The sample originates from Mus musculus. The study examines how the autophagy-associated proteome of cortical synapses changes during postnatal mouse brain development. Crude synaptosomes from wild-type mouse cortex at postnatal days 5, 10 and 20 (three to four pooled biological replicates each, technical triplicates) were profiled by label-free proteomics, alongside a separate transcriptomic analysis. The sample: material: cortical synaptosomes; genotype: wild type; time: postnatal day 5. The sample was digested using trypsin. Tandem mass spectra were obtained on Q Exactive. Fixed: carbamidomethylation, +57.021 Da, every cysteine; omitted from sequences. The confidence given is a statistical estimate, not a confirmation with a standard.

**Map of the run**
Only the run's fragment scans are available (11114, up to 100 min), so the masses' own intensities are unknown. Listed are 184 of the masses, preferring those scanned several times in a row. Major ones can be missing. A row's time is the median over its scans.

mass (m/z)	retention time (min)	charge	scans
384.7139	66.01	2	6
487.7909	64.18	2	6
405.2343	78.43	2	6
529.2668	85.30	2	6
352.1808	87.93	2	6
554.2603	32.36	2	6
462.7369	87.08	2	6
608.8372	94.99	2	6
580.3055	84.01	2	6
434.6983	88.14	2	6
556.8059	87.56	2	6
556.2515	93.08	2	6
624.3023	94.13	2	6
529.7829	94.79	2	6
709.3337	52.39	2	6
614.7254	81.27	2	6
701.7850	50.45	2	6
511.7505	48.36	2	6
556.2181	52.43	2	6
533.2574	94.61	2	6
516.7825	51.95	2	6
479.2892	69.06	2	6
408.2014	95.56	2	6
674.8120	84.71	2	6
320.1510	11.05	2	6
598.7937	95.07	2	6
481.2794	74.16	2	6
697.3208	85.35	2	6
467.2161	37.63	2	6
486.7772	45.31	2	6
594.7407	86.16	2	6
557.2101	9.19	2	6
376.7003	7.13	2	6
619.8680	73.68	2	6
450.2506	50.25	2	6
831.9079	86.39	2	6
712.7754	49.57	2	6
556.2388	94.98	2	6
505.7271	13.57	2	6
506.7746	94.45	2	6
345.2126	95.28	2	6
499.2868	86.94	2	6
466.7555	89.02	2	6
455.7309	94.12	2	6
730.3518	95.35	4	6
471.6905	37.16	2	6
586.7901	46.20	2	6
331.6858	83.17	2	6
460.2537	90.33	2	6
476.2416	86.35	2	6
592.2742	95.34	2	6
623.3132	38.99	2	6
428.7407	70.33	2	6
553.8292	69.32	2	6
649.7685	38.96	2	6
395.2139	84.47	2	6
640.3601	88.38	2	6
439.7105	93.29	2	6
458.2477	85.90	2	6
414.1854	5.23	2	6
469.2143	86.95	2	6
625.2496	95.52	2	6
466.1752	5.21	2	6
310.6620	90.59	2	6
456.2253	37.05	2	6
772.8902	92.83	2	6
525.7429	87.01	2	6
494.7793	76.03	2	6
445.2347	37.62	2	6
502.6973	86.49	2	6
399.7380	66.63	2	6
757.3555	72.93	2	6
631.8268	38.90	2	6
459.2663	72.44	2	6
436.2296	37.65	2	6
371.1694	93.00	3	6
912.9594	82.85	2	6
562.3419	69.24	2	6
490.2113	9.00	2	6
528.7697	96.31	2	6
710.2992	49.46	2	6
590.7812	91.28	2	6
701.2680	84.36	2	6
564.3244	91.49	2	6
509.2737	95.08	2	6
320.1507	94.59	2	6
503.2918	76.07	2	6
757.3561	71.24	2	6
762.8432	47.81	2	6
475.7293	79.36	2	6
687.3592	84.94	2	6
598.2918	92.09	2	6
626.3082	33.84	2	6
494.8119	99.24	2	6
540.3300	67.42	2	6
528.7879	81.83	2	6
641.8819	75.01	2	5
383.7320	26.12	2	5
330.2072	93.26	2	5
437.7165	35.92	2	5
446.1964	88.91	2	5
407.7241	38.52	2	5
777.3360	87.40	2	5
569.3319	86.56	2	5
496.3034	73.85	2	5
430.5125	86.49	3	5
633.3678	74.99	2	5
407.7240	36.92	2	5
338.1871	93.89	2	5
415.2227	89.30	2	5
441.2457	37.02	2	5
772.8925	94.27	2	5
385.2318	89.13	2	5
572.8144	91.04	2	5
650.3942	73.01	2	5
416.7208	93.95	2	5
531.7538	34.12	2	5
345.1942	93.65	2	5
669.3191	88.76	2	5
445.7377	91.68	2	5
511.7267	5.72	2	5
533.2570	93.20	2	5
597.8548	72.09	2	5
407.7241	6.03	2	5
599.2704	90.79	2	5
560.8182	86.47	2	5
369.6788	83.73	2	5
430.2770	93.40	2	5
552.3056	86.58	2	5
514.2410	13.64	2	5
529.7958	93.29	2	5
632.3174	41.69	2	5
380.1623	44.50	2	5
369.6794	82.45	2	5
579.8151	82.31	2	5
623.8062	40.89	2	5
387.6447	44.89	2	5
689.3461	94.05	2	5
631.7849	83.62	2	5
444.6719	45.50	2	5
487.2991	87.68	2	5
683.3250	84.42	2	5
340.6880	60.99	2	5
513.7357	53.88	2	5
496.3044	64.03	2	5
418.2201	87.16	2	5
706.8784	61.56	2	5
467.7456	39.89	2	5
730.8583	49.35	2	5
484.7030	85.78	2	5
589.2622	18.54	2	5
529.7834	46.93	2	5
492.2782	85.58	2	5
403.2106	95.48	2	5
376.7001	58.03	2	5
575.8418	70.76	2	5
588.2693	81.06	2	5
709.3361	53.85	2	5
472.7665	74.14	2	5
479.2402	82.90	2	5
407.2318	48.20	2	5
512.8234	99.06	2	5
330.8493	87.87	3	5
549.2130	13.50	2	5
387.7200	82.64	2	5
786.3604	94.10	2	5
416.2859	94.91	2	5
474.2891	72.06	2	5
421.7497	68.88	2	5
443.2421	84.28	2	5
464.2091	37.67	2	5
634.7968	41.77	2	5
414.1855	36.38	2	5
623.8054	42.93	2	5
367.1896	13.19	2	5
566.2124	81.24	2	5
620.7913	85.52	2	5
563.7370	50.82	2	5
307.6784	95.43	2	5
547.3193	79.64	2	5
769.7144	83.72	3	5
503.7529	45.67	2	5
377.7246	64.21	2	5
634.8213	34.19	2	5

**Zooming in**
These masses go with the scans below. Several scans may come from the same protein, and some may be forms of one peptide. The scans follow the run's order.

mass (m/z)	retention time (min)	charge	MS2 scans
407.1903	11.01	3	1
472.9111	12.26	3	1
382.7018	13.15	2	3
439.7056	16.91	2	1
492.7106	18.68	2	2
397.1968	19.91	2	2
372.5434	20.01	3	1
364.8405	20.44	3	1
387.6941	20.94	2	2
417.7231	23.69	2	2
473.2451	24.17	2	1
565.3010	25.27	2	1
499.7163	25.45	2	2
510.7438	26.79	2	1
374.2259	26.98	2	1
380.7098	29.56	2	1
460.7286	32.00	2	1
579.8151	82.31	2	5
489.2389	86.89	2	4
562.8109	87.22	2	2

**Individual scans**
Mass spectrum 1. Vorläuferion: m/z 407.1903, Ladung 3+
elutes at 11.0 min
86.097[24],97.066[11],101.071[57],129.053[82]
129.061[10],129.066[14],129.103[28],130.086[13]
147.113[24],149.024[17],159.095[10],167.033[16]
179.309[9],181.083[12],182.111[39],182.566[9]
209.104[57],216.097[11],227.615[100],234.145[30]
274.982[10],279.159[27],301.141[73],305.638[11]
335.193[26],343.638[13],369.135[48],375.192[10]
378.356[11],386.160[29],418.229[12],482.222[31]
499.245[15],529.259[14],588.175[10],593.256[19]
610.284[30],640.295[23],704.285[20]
ID: AHCIQQM[Oxidation]TSK
Estimated confidence: 0.99
Protein: Septin-5 (Septin5, Q9Z2Q6)
Peak identities:
  86.10 L/I immonium
  101.07 Q immonium
  129.10 y1-18
  130.09 y1-17
  147.11 y1
  159.10 y3-18(2+)
  209.10 b2
  234.15 y2
  305.64 b5(2+)
  335.19 y3
  369.14 b3
  418.23 y4-64
  482.22 b4
  593.26 b5-17
  610.28 b5

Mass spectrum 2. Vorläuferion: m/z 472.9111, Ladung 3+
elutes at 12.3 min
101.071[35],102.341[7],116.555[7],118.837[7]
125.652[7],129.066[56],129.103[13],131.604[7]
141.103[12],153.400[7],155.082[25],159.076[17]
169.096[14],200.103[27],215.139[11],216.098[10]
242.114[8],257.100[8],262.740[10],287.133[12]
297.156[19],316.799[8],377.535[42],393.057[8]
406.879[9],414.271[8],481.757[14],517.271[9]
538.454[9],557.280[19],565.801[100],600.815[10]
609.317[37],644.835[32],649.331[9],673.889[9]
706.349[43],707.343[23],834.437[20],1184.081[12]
ID: GAASPAQKGTSNATR
Estimated confidence: 0.99
Protein: Microtubule-associated protein tau (Mapt, P10637)
Peak identities:
  101.07 a2
  129.07 b2
  141.10 PA-28 internal
  159.08 AS internal
  169.10 PA internal
  200.10 b3
  287.13 b4
  297.16 PAQ internal
  481.76 y9(2+)
  517.27 y10(2+)
  557.28 y11-17(2+)
  565.80 y11(2+)
  609.32 y12(2+)
  644.84 y13(2+)
  649.33 y6
  706.35 y7
  834.44 y8

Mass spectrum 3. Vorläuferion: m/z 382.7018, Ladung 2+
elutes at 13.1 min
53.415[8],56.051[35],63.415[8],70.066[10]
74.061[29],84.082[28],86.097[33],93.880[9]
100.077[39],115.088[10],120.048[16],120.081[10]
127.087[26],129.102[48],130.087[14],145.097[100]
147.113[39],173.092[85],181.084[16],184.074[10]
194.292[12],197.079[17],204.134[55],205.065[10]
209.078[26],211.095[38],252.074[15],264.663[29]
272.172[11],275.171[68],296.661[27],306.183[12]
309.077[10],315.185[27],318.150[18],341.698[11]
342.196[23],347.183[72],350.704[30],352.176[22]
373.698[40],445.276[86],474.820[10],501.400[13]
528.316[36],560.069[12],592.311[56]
ID: ATM[Oxidation]GLAGK
Estimated confidence: 0.99
Protein: Alpha-1,3/1,6-mannosyltransferase ALG2 (Alg2, Q9DBE8)
Peak identities:
  74.06 T immonium
  84.08 K-17 immonium
  86.10 L/I immonium
  129.10 y1-18
  130.09 y1-17
  145.10 a2
  147.11 y1
  173.09 b2
  204.13 y2
  205.07 M[Oxidation]G internal
  264.66 y6-64(2+)
  275.17 y3
  296.66 y6(2+)
  315.19 y7-64(2+)
  318.15 M[Oxidation]GL internal
  347.18 y7(2+)
  350.70 prec-64(2+)
  373.70 prec-18(2+)
  445.28 y5
  528.32 y6-64
  592.31 y6

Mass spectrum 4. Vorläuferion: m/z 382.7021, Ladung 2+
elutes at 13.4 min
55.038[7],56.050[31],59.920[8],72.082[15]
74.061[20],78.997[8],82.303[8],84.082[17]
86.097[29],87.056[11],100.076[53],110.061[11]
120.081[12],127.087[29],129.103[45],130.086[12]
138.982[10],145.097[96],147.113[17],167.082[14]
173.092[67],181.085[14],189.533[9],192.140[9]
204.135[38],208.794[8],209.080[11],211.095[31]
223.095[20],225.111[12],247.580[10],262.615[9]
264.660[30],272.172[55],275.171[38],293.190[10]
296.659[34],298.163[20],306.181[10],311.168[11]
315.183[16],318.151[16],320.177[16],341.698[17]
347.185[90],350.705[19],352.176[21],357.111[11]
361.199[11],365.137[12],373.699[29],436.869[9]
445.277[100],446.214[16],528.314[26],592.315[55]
Same precursor as scan 3 and at about the same time. Shared peaks include scan 3's b2, y1, y2, y3, y5, y6, y6(2+) and y7(2+).
ID: ATM[Oxidation]GLAGK
Estimated confidence: 0.99
Protein: Alpha-1,3/1,6-mannosyltransferase ALG2 (Alg2, Q9DBE8)
Peak identities:
  74.06 T immonium
  84.08 K-17 immonium
  86.10 L/I immonium
  129.10 y1-18
  130.09 y1-17
  145.10 a2
  147.11 y1
  173.09 b2
  204.14 y2
  264.66 y6-64(2+)
  275.17 y3
  296.66 y6(2+)
  315.18 y7-64(2+)
  318.15 M[Oxidation]GL internal
  347.19 y7(2+)
  350.71 prec-64(2+)
  373.70 prec-18(2+)
  445.28 y5
  528.31 y6-64
  592.32 y6

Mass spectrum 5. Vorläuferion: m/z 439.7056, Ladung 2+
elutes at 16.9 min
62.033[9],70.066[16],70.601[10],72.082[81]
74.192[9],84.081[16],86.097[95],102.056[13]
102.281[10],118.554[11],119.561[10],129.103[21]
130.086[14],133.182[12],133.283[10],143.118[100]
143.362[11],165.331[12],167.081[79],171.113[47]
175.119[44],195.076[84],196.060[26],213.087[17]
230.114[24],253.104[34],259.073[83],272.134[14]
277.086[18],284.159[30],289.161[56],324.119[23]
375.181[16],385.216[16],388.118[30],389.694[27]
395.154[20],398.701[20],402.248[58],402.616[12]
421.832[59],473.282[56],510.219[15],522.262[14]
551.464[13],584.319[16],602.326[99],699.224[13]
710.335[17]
ID: EM[Oxidation]EALNR
Estimated confidence: 0.99
Protein: Monocarboxylate transporter 2 (Slc16a7, O70451)
Peak identities:
  86.10 L/I immonium
  102.06 a1
  175.12 y1
  213.09 b2-64
  259.07 b2-18
  272.13 y2-17
  277.09 b2
  289.16 y2
  375.18 y6(2+)
  385.22 y3-17
  388.12 b3-18
  402.25 y3
  473.28 y4
  584.32 y5-18
  602.33 y5

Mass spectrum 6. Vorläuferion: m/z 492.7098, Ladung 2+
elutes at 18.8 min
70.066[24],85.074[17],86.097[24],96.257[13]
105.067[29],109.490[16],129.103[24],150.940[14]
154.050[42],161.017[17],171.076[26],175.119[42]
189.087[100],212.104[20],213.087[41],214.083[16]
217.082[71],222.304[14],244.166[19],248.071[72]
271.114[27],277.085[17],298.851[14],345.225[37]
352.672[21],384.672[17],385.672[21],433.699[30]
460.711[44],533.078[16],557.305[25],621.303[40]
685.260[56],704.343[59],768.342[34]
ID: SEM[Oxidation]EM[Oxidation]GLR
Estimated confidence: 0.99
Protein: Hexokinase-1 (Hk1, P17710)
Peak identities:
  86.10 L/I immonium
  175.12 y1
  189.09 a2
  217.08 b2
  345.23 y3
  352.67 y6-64(2+)
  384.67 y6(2+)
  460.71 prec-64(2+)
  557.31 y5-64
  621.30 y5
  704.34 y6-64
  768.34 y6

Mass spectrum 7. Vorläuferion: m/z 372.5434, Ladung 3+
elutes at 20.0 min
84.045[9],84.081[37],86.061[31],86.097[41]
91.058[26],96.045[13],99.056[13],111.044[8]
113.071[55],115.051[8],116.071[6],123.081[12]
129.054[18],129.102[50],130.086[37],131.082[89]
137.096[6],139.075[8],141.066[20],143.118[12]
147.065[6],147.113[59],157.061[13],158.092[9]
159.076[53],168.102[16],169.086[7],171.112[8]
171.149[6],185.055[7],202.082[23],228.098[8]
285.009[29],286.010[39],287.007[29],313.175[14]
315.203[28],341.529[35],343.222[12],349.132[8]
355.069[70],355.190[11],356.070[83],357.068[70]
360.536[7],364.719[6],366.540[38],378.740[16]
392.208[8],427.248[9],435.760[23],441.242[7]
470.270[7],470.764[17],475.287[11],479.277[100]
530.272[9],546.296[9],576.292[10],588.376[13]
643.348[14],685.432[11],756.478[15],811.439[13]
ID: GTSNATRIPAK
Estimated confidence: 0.99
Protein: Microtubule-associated protein tau (Mapt, P10637)
Peak identities:
  84.08 K-17 immonium
  86.10 L/I immonium
  129.10 y1-18
  130.09 y1-17
  131.08 a2
  141.07 b2-18
  147.11 y1
  159.08 b2
  228.10 b3-18
  315.20 y3
  343.22 y6(2+)
  366.54 prec-18(3+)
  378.74 y7(2+)
  392.21 b8-18(2+)
  427.25 y8-17(2+)
  435.76 y8(2+)
  470.27 y9-18(2+)
  470.76 y9-17(2+)
  479.28 y9(2+)
  685.43 y6
  756.48 y7

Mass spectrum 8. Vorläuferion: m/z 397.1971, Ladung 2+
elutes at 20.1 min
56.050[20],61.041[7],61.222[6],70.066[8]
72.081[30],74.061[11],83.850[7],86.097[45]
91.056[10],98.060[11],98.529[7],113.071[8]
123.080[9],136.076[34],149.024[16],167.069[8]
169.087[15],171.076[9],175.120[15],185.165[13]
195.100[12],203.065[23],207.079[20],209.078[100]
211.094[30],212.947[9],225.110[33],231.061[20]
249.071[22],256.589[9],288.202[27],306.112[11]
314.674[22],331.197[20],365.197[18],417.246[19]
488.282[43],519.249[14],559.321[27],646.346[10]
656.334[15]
ID: M[Oxidation]SAAELR
Estimated confidence: 0.99
Protein: Unconventional myosin-XVIIIa (Myo18a, Q9JMH9)
Peak identities:
  86.10 L/I immonium
  171.08 b2-64
  175.12 y1
  207.08 a2
  288.20 y2
  306.11 b3
  314.67 y6-18(2+)
  365.20 prec-64(2+)
  417.25 y3
  488.28 y4
  559.32 y5
  646.35 y6

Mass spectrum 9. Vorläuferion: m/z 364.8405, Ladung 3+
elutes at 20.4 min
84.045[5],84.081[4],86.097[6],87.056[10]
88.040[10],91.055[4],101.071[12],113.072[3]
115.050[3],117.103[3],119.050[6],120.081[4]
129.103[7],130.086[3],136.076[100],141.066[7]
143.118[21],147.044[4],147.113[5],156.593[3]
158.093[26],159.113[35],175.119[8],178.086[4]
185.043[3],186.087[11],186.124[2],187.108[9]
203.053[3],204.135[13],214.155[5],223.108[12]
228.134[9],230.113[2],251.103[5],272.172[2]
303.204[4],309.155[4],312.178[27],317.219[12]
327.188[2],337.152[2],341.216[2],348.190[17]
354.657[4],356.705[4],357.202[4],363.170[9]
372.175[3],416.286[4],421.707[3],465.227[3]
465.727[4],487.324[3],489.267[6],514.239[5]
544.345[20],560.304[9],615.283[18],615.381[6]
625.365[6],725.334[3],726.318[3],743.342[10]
ID: YSVQTSDHR
Estimated confidence: 0.99
Protein: Fascin (Fscn1, Q61553)
Peak identities:
  84.05 Q-17 immonium
  88.04 D immonium
  101.07 Q immonium
  136.08 Y immonium
  156.59 y2(2+)
  158.09 y1-17
  159.11 SV-28 internal
  175.12 y1
  187.11 SV internal
  223.11 a2
  228.13 VQ internal
  230.11 QT internal
  251.10 b2
  312.18 y2
  363.17 y6-18(2+)
  372.18 y6(2+)
  421.71 y7(2+)
  465.23 y8(2+)
  465.73 y8(2+) iso1
  514.24 y4
  615.28 y5
  725.33 y6-18
  726.32 y6-17
  743.34 y6

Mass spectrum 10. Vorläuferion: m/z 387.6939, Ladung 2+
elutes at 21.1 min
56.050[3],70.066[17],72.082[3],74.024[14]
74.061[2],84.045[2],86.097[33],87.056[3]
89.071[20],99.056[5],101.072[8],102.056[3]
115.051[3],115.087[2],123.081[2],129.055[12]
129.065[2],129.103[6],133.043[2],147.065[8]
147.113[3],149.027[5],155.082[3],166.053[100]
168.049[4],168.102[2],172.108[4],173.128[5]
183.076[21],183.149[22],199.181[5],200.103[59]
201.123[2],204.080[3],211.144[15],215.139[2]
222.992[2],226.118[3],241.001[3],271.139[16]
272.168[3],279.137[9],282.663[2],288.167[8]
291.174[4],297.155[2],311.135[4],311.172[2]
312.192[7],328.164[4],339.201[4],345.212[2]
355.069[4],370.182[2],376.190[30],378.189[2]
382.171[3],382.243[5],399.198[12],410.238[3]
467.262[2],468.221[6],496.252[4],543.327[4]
ID: AQAQPIM[Oxidation]
Estimated confidence: 0.98
Protein: ATP synthase peripheral stalk subunit b, mitochondrial (Atp5pb, Q9CQQ7)
Peak identities:
  70.07 P immonium
  84.05 Q-17 immonium
  86.10 L/I immonium
  101.07 Q immonium
  102.06 y1-64
  166.05 y1
  172.11 a2
  183.08 b2-17
  183.15 PI-28 internal
  200.10 b2
  211.14 PI internal
  215.14 y2-64
  226.12 QP internal
  271.14 b3
  279.14 y2
  297.16 AQP internal
  312.19 y3-64
  328.16 QAQ internal
  339.20 QPI internal
  376.19 y3
  382.17 b4-17
  399.20 b4
  410.24 AQPI internal
  496.25 b5

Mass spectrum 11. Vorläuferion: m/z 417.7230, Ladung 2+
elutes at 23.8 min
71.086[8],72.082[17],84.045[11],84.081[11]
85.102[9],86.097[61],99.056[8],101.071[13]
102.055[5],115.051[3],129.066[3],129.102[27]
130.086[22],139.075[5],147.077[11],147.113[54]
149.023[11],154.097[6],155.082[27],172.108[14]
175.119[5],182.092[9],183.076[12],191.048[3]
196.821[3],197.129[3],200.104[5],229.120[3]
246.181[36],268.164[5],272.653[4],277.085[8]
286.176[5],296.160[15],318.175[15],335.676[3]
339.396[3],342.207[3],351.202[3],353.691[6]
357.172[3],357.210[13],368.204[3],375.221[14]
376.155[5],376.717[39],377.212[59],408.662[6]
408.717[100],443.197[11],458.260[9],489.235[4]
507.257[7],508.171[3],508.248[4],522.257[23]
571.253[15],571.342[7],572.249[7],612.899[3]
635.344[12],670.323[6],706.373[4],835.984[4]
ID: QALM[Oxidation]EVK
Estimated confidence: 0.99
Protein: Hexokinase-1 (Hk1, P17710)
Peak identities:
  72.08 V immonium
  84.05 E-18 immonium
  84.08 K-17 immonium
  86.10 L/I immonium
  101.07 a1
  102.06 E immonium
  129.10 y1-18
  130.09 y1-17
  147.11 y1
  172.11 a2
  182.09 b2-18
  183.08 b2-17
  200.10 b2
  229.12 EV internal
  246.18 y2
  277.09 M[Oxidation]E internal
  286.18 y5-64(2+)
  296.16 b3-17
  318.18 y5(2+)
  353.69 y6(2+)
  357.21 y3-18
  375.22 y3
  376.16 M[Oxidation]EV internal
  408.72 prec-18(2+)
  443.20 b4-17
  458.26 y4-64
  489.24 LM[Oxidation]EV internal
  522.26 y4
  571.25 b5-18
  571.34 y5-64
  572.25 b5-17
  635.34 y5
  670.32 b6-18
  706.37 y6

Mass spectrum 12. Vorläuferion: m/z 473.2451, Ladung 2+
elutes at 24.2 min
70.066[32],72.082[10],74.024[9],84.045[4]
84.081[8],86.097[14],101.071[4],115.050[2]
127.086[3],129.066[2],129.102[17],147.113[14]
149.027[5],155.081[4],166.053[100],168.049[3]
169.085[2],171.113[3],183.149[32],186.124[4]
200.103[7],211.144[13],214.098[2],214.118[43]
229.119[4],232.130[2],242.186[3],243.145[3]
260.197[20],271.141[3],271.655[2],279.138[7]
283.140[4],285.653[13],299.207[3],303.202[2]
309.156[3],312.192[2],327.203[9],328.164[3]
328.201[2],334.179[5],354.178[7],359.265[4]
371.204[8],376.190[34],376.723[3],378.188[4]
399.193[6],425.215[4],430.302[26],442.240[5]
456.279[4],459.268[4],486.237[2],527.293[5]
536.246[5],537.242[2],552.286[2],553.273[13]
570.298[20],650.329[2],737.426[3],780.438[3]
Compared with scan 10, this peptide measures about 171.10 Da heavier. The peaks in common include scan 10's y1, y2 and y3. Shifted by that mass: that scan's b2 to 371.20 (b3 here), b3 to 442.24 (b4 here), b4 to 570.30 (b5 here).
ID: [Carbamyl]-KAQAQPIM[Oxidation]
Estimated confidence: 0.80
Competing matches: none of these (prob. 0.20)
Protein: ATP synthase peripheral stalk subunit b, mitochondrial (Atp5pb, Q9CQQ7), if the peptide is right
Peak identities:
  70.07 P immonium
  84.05 Q-17 immonium
  84.08 K-17 immonium
  86.10 L/I immonium
  101.07 Q immonium
  166.05 y1
  183.15 PI-28 internal
  200.10 AQ internal
  211.14 PI internal
  243.15 b2
  271.14 AQA internal
  279.14 y2
  285.65 b5(2+)
  312.19 y3-64
  328.16 QAQ internal
  334.18 b6(2+)
  354.18 b3-17
  371.20 b3
  376.19 y3
  425.22 b4-17
  442.24 b4
  486.24 y4-18
  552.29 b5-18
  553.27 b5-17
  570.30 b5
  650.33 b6-17
  780.44 b7

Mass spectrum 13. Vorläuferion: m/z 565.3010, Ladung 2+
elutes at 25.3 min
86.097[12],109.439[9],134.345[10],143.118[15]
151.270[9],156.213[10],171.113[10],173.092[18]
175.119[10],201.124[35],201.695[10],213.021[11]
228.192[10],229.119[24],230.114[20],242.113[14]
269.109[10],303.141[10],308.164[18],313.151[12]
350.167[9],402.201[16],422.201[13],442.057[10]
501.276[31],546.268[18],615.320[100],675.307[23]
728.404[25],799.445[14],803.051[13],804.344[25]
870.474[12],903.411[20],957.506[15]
ID: ATSAALPQSQR
Estimated confidence: 0.99
Protein: FERM domain-containing protein 4A (Frmd4a, Q8BIE6)
Peak identities:
  86.10 L/I immonium
  173.09 b2
  175.12 y1
  230.11 SAA internal
  242.11 b3-18
  308.16 y5(2+)
  313.15 b4-18
  402.20 b5
  615.32 y5
  728.40 y6
  799.45 y7
  870.47 y8
  957.51 y9

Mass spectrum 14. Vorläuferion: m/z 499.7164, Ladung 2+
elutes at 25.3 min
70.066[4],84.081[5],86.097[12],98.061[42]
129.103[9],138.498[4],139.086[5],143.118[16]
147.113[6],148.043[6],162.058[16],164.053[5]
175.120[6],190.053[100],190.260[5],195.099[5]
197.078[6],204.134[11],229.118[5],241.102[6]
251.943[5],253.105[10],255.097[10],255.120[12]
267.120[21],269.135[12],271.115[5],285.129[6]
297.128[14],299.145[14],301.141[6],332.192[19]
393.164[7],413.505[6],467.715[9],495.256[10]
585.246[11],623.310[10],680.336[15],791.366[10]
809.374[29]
ID: [Acetyl]-M[Oxidation]EGGAYGAGK
Estimated confidence: 0.99
Protein: Synaptogyrin-1 (Syngr1, O55100)
Peak identities:
  84.08 K-17 immonium
  129.10 y1-18
  147.11 y1
  162.06 a1
  190.05 b1
  204.13 y2
  255.10 b2-64
  332.19 y4
  467.72 prec-64(2+)
  495.26 y5
  623.31 y7
  680.34 y8
  791.37 y9-18
  809.37 y9

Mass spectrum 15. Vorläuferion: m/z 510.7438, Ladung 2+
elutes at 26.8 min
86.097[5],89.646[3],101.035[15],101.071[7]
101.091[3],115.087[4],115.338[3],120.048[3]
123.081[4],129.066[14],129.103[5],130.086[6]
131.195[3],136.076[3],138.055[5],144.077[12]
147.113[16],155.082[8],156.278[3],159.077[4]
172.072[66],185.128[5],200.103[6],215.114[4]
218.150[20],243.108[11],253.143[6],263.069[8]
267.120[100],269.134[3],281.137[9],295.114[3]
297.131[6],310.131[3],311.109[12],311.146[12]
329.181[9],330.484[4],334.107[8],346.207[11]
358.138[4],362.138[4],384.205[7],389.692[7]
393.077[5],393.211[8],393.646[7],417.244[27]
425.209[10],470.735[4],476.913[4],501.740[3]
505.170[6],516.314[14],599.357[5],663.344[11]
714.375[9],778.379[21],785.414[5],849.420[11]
ID: [Carbamyl]-GAADM[Oxidation]VAQAK
Estimated confidence: 0.85
Competing matches: none of these (prob. 0.15)
Protein: Dihydropyrimidinase-related protein 4 (Dpysl4, O35098)
Peak identities:
  101.04 b1
  101.07 Q immonium
  129.10 y1-18
  130.09 y1-17
  144.08 a2
  147.11 y1
  172.07 b2
  200.10 AQ internal
  215.11 a3
  218.15 y2
  243.11 b3
  263.07 DM[Oxidation] internal
  329.18 y3-17
  334.11 ADM[Oxidation] internal
  346.21 y3
  358.14 b4
  362.14 DM[Oxidation]V internal
  389.69 y7(2+)
  393.21 y8-64(2+)
  417.24 y4
  425.21 y8(2+)
  501.74 prec-18(2+)
  505.17 b5
  516.31 y5
  663.34 y6
  714.38 y7-64
  778.38 y7
  785.41 y8-64
  849.42 y8

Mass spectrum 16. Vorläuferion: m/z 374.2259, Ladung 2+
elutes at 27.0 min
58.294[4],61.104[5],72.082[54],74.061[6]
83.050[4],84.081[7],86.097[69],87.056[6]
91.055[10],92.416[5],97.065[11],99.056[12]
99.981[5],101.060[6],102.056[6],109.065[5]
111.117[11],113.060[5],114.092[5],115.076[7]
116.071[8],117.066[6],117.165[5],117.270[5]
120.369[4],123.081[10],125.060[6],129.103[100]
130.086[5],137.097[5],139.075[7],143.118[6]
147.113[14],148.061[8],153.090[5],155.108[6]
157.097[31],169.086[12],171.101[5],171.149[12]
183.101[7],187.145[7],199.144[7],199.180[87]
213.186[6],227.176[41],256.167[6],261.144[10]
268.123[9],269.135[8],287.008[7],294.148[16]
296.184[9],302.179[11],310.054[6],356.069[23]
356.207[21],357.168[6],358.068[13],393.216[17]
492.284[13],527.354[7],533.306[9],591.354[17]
ID: GVVVVM[Oxidation]K
Estimated confidence: 0.99
Protein: Large ribosomal subunit protein eL28 (Rpl28, P41105)
Peak identities:
  72.08 V immonium
  84.08 K-17 immonium
  129.10 a2
  130.09 y1-17
  147.11 y1
  157.10 b2
  256.17 b3
  294.15 y2
  296.18 y5(2+)
  393.22 y3
  492.28 y4
  527.35 y5-64
  591.35 y5

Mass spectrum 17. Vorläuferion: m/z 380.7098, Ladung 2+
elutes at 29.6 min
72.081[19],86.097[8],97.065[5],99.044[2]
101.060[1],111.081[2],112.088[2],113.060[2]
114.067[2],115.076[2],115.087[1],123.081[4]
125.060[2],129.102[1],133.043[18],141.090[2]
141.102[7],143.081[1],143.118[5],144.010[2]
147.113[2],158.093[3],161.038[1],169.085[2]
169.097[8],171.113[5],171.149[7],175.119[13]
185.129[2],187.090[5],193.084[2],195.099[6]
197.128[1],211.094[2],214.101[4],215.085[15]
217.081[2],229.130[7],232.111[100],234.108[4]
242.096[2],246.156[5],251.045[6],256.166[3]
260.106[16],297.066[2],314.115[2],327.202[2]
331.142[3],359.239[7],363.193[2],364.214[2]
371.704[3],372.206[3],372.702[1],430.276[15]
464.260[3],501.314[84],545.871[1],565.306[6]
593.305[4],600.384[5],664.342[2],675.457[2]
ID: CVAALAR
Estimated confidence: 0.99
Protein: Cytosolic acyl coenzyme A thioester hydrolase (Acot7, Q91V12)
Peak identities:
  72.08 V immonium
  86.10 L/I immonium
  112.09 R-17 immonium
  115.09 AA-28 internal
  133.04 a1
  143.08 AA internal
  143.12 VA-28 internal
  158.09 y1-17
  171.11 VA internal
  175.12 y1
  185.13 AL internal
  229.13 y2-17
  232.11 a2
  242.10 b2-18
  246.16 y2
  256.17 AAL internal
  260.11 b2
  327.20 AALA internal
  331.14 b3
  359.24 y3
  371.70 prec-18(2+)
  430.28 y4
  501.31 y5
  600.38 y6

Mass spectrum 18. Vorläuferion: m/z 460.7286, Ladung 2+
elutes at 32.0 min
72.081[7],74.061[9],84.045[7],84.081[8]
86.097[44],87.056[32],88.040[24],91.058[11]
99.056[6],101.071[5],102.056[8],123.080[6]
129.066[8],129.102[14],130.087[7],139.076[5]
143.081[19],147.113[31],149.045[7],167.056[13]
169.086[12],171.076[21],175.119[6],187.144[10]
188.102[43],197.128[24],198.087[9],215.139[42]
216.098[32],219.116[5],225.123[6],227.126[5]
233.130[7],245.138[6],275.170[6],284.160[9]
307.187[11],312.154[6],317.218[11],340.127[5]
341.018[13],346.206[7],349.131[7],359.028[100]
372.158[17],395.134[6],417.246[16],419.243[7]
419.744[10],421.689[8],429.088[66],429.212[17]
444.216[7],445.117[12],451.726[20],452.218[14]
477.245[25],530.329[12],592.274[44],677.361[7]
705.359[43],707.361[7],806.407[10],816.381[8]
ID: NTLDCGLK
Estimated confidence: 0.99
Protein: Tricarboxylate transport protein, mitochondrial (Slc25a1, Q8JZU2)
Peak identities:
  74.06 T immonium
  84.08 K-17 immonium
  86.10 L/I immonium
  87.06 a1
  88.04 D immonium
  129.10 y1-18
  130.09 y1-17
  147.11 y1
  188.10 a2
  198.09 b2-18
  216.10 b2
  312.15 b3-17
  317.22 y3
  451.73 prec-18(2+)
  452.22 prec-17(2+)
  477.25 y4
  592.27 y5
  705.36 y6
  806.41 y7
Looks chimeric with: EIM[Oxidation]IAAQK (2+), giving y2 275.17, y3 346.21, y4 417.25, y5 530.33, y6 677.36

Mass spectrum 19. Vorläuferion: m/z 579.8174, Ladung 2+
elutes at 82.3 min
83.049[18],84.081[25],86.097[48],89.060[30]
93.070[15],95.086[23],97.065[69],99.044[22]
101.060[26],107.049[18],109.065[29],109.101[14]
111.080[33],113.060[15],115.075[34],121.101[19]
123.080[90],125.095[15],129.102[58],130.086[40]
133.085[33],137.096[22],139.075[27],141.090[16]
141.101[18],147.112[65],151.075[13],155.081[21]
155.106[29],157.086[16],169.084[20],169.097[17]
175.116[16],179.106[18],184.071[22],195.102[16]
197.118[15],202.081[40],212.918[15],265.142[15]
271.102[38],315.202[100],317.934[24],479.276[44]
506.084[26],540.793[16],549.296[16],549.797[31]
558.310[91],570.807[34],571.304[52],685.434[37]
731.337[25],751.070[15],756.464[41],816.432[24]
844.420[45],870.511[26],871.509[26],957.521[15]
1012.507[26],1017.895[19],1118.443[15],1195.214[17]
Relative to scan 7, this peptide measures about 43.01 Da heavier. Recurring here: scan 7's y1, y3, y6, y7 and y9(2+). Moved by the same mass: scan 7's b2 to 202.08.
ID: [Carbamyl]-GTSNATRIPAK
Estimated confidence: 0.65
Competing matches: none of these (prob. 0.35)
Protein: Microtubule-associated protein tau (Mapt, P10637), if the peptide is right
Peak identities:
  84.08 K-17 immonium
  86.10 L/I immonium
  129.10 y1-18
  130.09 y1-17
  147.11 y1
  184.07 b2-18
  202.08 b2
  271.10 b3-18
  315.20 y3
  479.28 y9(2+)
  570.81 prec-18(2+)
  571.30 prec-17(2+)
  685.43 y6
  731.34 b7
  756.46 y7
  816.43 a8
  844.42 b8
  870.51 y8
  871.51 y8 iso1
  1012.51 b10

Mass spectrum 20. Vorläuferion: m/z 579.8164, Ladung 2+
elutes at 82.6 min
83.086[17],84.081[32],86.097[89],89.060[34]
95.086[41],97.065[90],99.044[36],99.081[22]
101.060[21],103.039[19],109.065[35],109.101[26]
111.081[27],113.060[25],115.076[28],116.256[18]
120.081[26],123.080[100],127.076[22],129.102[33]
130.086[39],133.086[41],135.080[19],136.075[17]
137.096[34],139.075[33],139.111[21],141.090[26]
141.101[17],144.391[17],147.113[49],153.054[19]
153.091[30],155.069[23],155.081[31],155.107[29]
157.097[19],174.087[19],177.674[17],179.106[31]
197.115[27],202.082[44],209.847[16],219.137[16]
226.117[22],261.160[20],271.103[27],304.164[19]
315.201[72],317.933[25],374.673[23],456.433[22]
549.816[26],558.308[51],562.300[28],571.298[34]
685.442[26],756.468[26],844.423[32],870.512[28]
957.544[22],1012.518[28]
Compared with scan 7, this peptide measures about 43.01 Da heavier. Recurring here: scan 7's y1, y3 and y7. Moved by the same mass: scan 7's b2 to 202.08.
ID: [Carbamyl]-GTSNATRIPAK
Estimated confidence: 0.60
Competing matches: none of these (prob. 0.40)
Protein: Microtubule-associated protein tau (Mapt, P10637), if the peptide is right
Peak identities:
  84.08 K-17 immonium
  86.10 L/I immonium
  129.10 y1-18
  130.09 y1-17
  147.11 y1
  174.09 a2
  202.08 b2
  271.10 b3-18
  315.20 y3
  571.30 prec-17(2+)
  756.47 y7
  844.42 b8
  870.51 y8
  957.54 y9
  1012.52 b10

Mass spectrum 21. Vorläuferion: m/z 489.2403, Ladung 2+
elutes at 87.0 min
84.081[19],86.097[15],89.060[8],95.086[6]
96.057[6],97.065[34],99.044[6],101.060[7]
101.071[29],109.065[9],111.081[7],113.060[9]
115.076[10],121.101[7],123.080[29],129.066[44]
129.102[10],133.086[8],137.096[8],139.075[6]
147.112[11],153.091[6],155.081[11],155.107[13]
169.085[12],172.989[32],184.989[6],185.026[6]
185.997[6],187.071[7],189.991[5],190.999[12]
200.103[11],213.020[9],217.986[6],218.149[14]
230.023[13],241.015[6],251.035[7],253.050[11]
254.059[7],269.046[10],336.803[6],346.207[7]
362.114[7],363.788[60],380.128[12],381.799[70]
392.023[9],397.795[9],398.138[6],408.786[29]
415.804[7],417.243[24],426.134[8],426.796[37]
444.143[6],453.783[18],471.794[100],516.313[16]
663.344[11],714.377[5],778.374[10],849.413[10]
Compared with scan 15, the neutral mass is about 43.01 Da lighter. Shared peaks include scan 15's y1, y2, y3, y4, y5, y6, y7 and y8. Moved by the same mass: scan 15's b2 to 129.07, b3 to 200.10.
ID: GAADM[Oxidation]VAQAK
Estimated confidence: 0.99
Protein: Dihydropyrimidinase-related protein 4 (Dpysl4, O35098)
Peak identities:
  84.08 K-17 immonium
  101.07 a2
  129.07 b2
  129.10 y1-18
  147.11 y1
  200.10 b3
  218.15 y2
  346.21 y3
  417.24 y4
  516.31 y5
  663.34 y6
  714.38 y7-64
  778.37 y7
  849.41 y8

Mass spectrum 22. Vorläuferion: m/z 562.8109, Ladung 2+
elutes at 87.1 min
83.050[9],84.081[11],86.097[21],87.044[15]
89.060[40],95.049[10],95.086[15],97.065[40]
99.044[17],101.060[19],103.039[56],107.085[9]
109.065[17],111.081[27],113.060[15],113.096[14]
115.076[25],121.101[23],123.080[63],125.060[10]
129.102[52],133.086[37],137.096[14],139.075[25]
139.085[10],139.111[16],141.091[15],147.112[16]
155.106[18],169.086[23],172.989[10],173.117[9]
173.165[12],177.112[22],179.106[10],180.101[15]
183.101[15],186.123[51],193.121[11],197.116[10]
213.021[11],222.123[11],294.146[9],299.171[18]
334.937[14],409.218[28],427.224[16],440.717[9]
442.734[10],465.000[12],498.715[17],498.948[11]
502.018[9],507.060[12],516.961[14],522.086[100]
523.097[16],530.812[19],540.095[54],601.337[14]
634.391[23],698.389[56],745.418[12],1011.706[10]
ID: [Acetyl]-AGKQPPPLM[Oxidation]K
Estimated confidence: 0.85
Competing matches: none of these (prob. 0.15)
Protein: Tumor protein p53-inducible protein 11 (Trp53i11, Q4QQM4)
Peak identities:
  84.08 K-17 immonium
  86.10 L/I immonium
  129.10 y1-18
  147.11 y1
  294.15 y2
  299.17 b3
  409.22 b4-18
  427.22 b4
  530.81 prec-64(2+)
  601.34 y5
  634.39 y6-64
  698.39 y6

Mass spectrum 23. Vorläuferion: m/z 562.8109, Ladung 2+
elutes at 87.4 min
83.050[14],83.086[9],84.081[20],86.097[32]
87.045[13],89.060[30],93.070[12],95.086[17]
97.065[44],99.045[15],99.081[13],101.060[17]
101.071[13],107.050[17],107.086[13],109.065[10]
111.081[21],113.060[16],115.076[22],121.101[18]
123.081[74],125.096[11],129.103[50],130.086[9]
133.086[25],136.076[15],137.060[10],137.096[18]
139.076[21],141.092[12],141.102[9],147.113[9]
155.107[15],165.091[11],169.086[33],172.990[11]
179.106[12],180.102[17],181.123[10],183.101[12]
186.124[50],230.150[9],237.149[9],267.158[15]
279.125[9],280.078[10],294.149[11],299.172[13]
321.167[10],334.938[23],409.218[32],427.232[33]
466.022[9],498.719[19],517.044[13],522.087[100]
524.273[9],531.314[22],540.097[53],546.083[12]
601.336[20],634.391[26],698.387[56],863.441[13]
The same precursor as scan 22 and at about the same time. Recurring here: scan 22's b3, b4, y1, y2, y5 and y6.
ID: [Acetyl]-AGKQPPPLM[Oxidation]K
Estimated confidence: 0.98
Protein: Tumor protein p53-inducible protein 11 (Trp53i11, Q4QQM4)
Peak identities:
  84.08 K-17 immonium
  86.10 L/I immonium
  101.07 Q immonium
  129.10 y1-18
  130.09 y1-17
  147.11 y1
  230.15 y2-64
  294.15 y2
  299.17 b3
  409.22 b4-18
  427.23 b4
  524.27 b5
  601.34 y5
  634.39 y6-64
  698.39 y6

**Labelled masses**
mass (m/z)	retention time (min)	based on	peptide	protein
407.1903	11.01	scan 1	AHCIQQM[Oxidation]TSK	Septin5
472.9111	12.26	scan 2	GAASPAQKGTSNATR	Mapt
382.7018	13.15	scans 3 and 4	ATM[Oxidation]GLAGK	Alg2
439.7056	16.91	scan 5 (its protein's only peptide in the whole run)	EM[Oxidation]EALNR	Slc16a7 (rests on one peptide)
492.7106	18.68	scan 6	SEM[Oxidation]EM[Oxidation]GLR	Hk1
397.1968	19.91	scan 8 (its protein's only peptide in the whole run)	M[Oxidation]SAAELR	Myo18a (rests on one peptide)
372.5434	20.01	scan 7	GTSNATRIPAK	Mapt
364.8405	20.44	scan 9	YSVQTSDHR	Fscn1
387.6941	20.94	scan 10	AQAQPIM[Oxidation]	Atp5pb
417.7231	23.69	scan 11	QALM[Oxidation]EVK	Hk1
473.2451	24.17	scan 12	[Carbamyl]-KAQAQPIM[Oxidation] (uncertain)	Atp5pb, if the peptide is right
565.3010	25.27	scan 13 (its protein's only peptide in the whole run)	ATSAALPQSQR	Frmd4a (rests on one peptide)
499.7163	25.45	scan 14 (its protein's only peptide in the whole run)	[Acetyl]-M[Oxidation]EGGAYGAGK	Syngr1 (rests on one peptide)
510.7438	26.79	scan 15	[Carbamyl]-GAADM[Oxidation]VAQAK	Dpysl4
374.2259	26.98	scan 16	GVVVVM[Oxidation]K	Rpl28
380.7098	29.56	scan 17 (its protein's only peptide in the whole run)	CVAALAR	Acot7 (rests on one peptide)
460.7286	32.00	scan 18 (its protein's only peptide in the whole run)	NTLDCGLK	Slc25a1 (rests on one peptide)
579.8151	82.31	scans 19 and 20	[Carbamyl]-GTSNATRIPAK (uncertain)	Mapt, if the peptide is right
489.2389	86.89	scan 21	GAADM[Oxidation]VAQAK	Dpysl4
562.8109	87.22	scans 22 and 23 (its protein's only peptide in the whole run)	[Acetyl]-AGKQPPPLM[Oxidation]K	Trp53i11 (rests on one peptide)

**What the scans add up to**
- Scans 2 and 7: 2 peptides of Microtubule-associated protein tau (Mapt, P10637). These scans cover residues 448-466 of its 733 residues. Scans 19 and 20 may belong here too.
- Scans 6 and 11: 2 peptides of Hexokinase-1 (Hk1, P17710). These scans cover residues 538-544 and 549-556 of its 974 residues.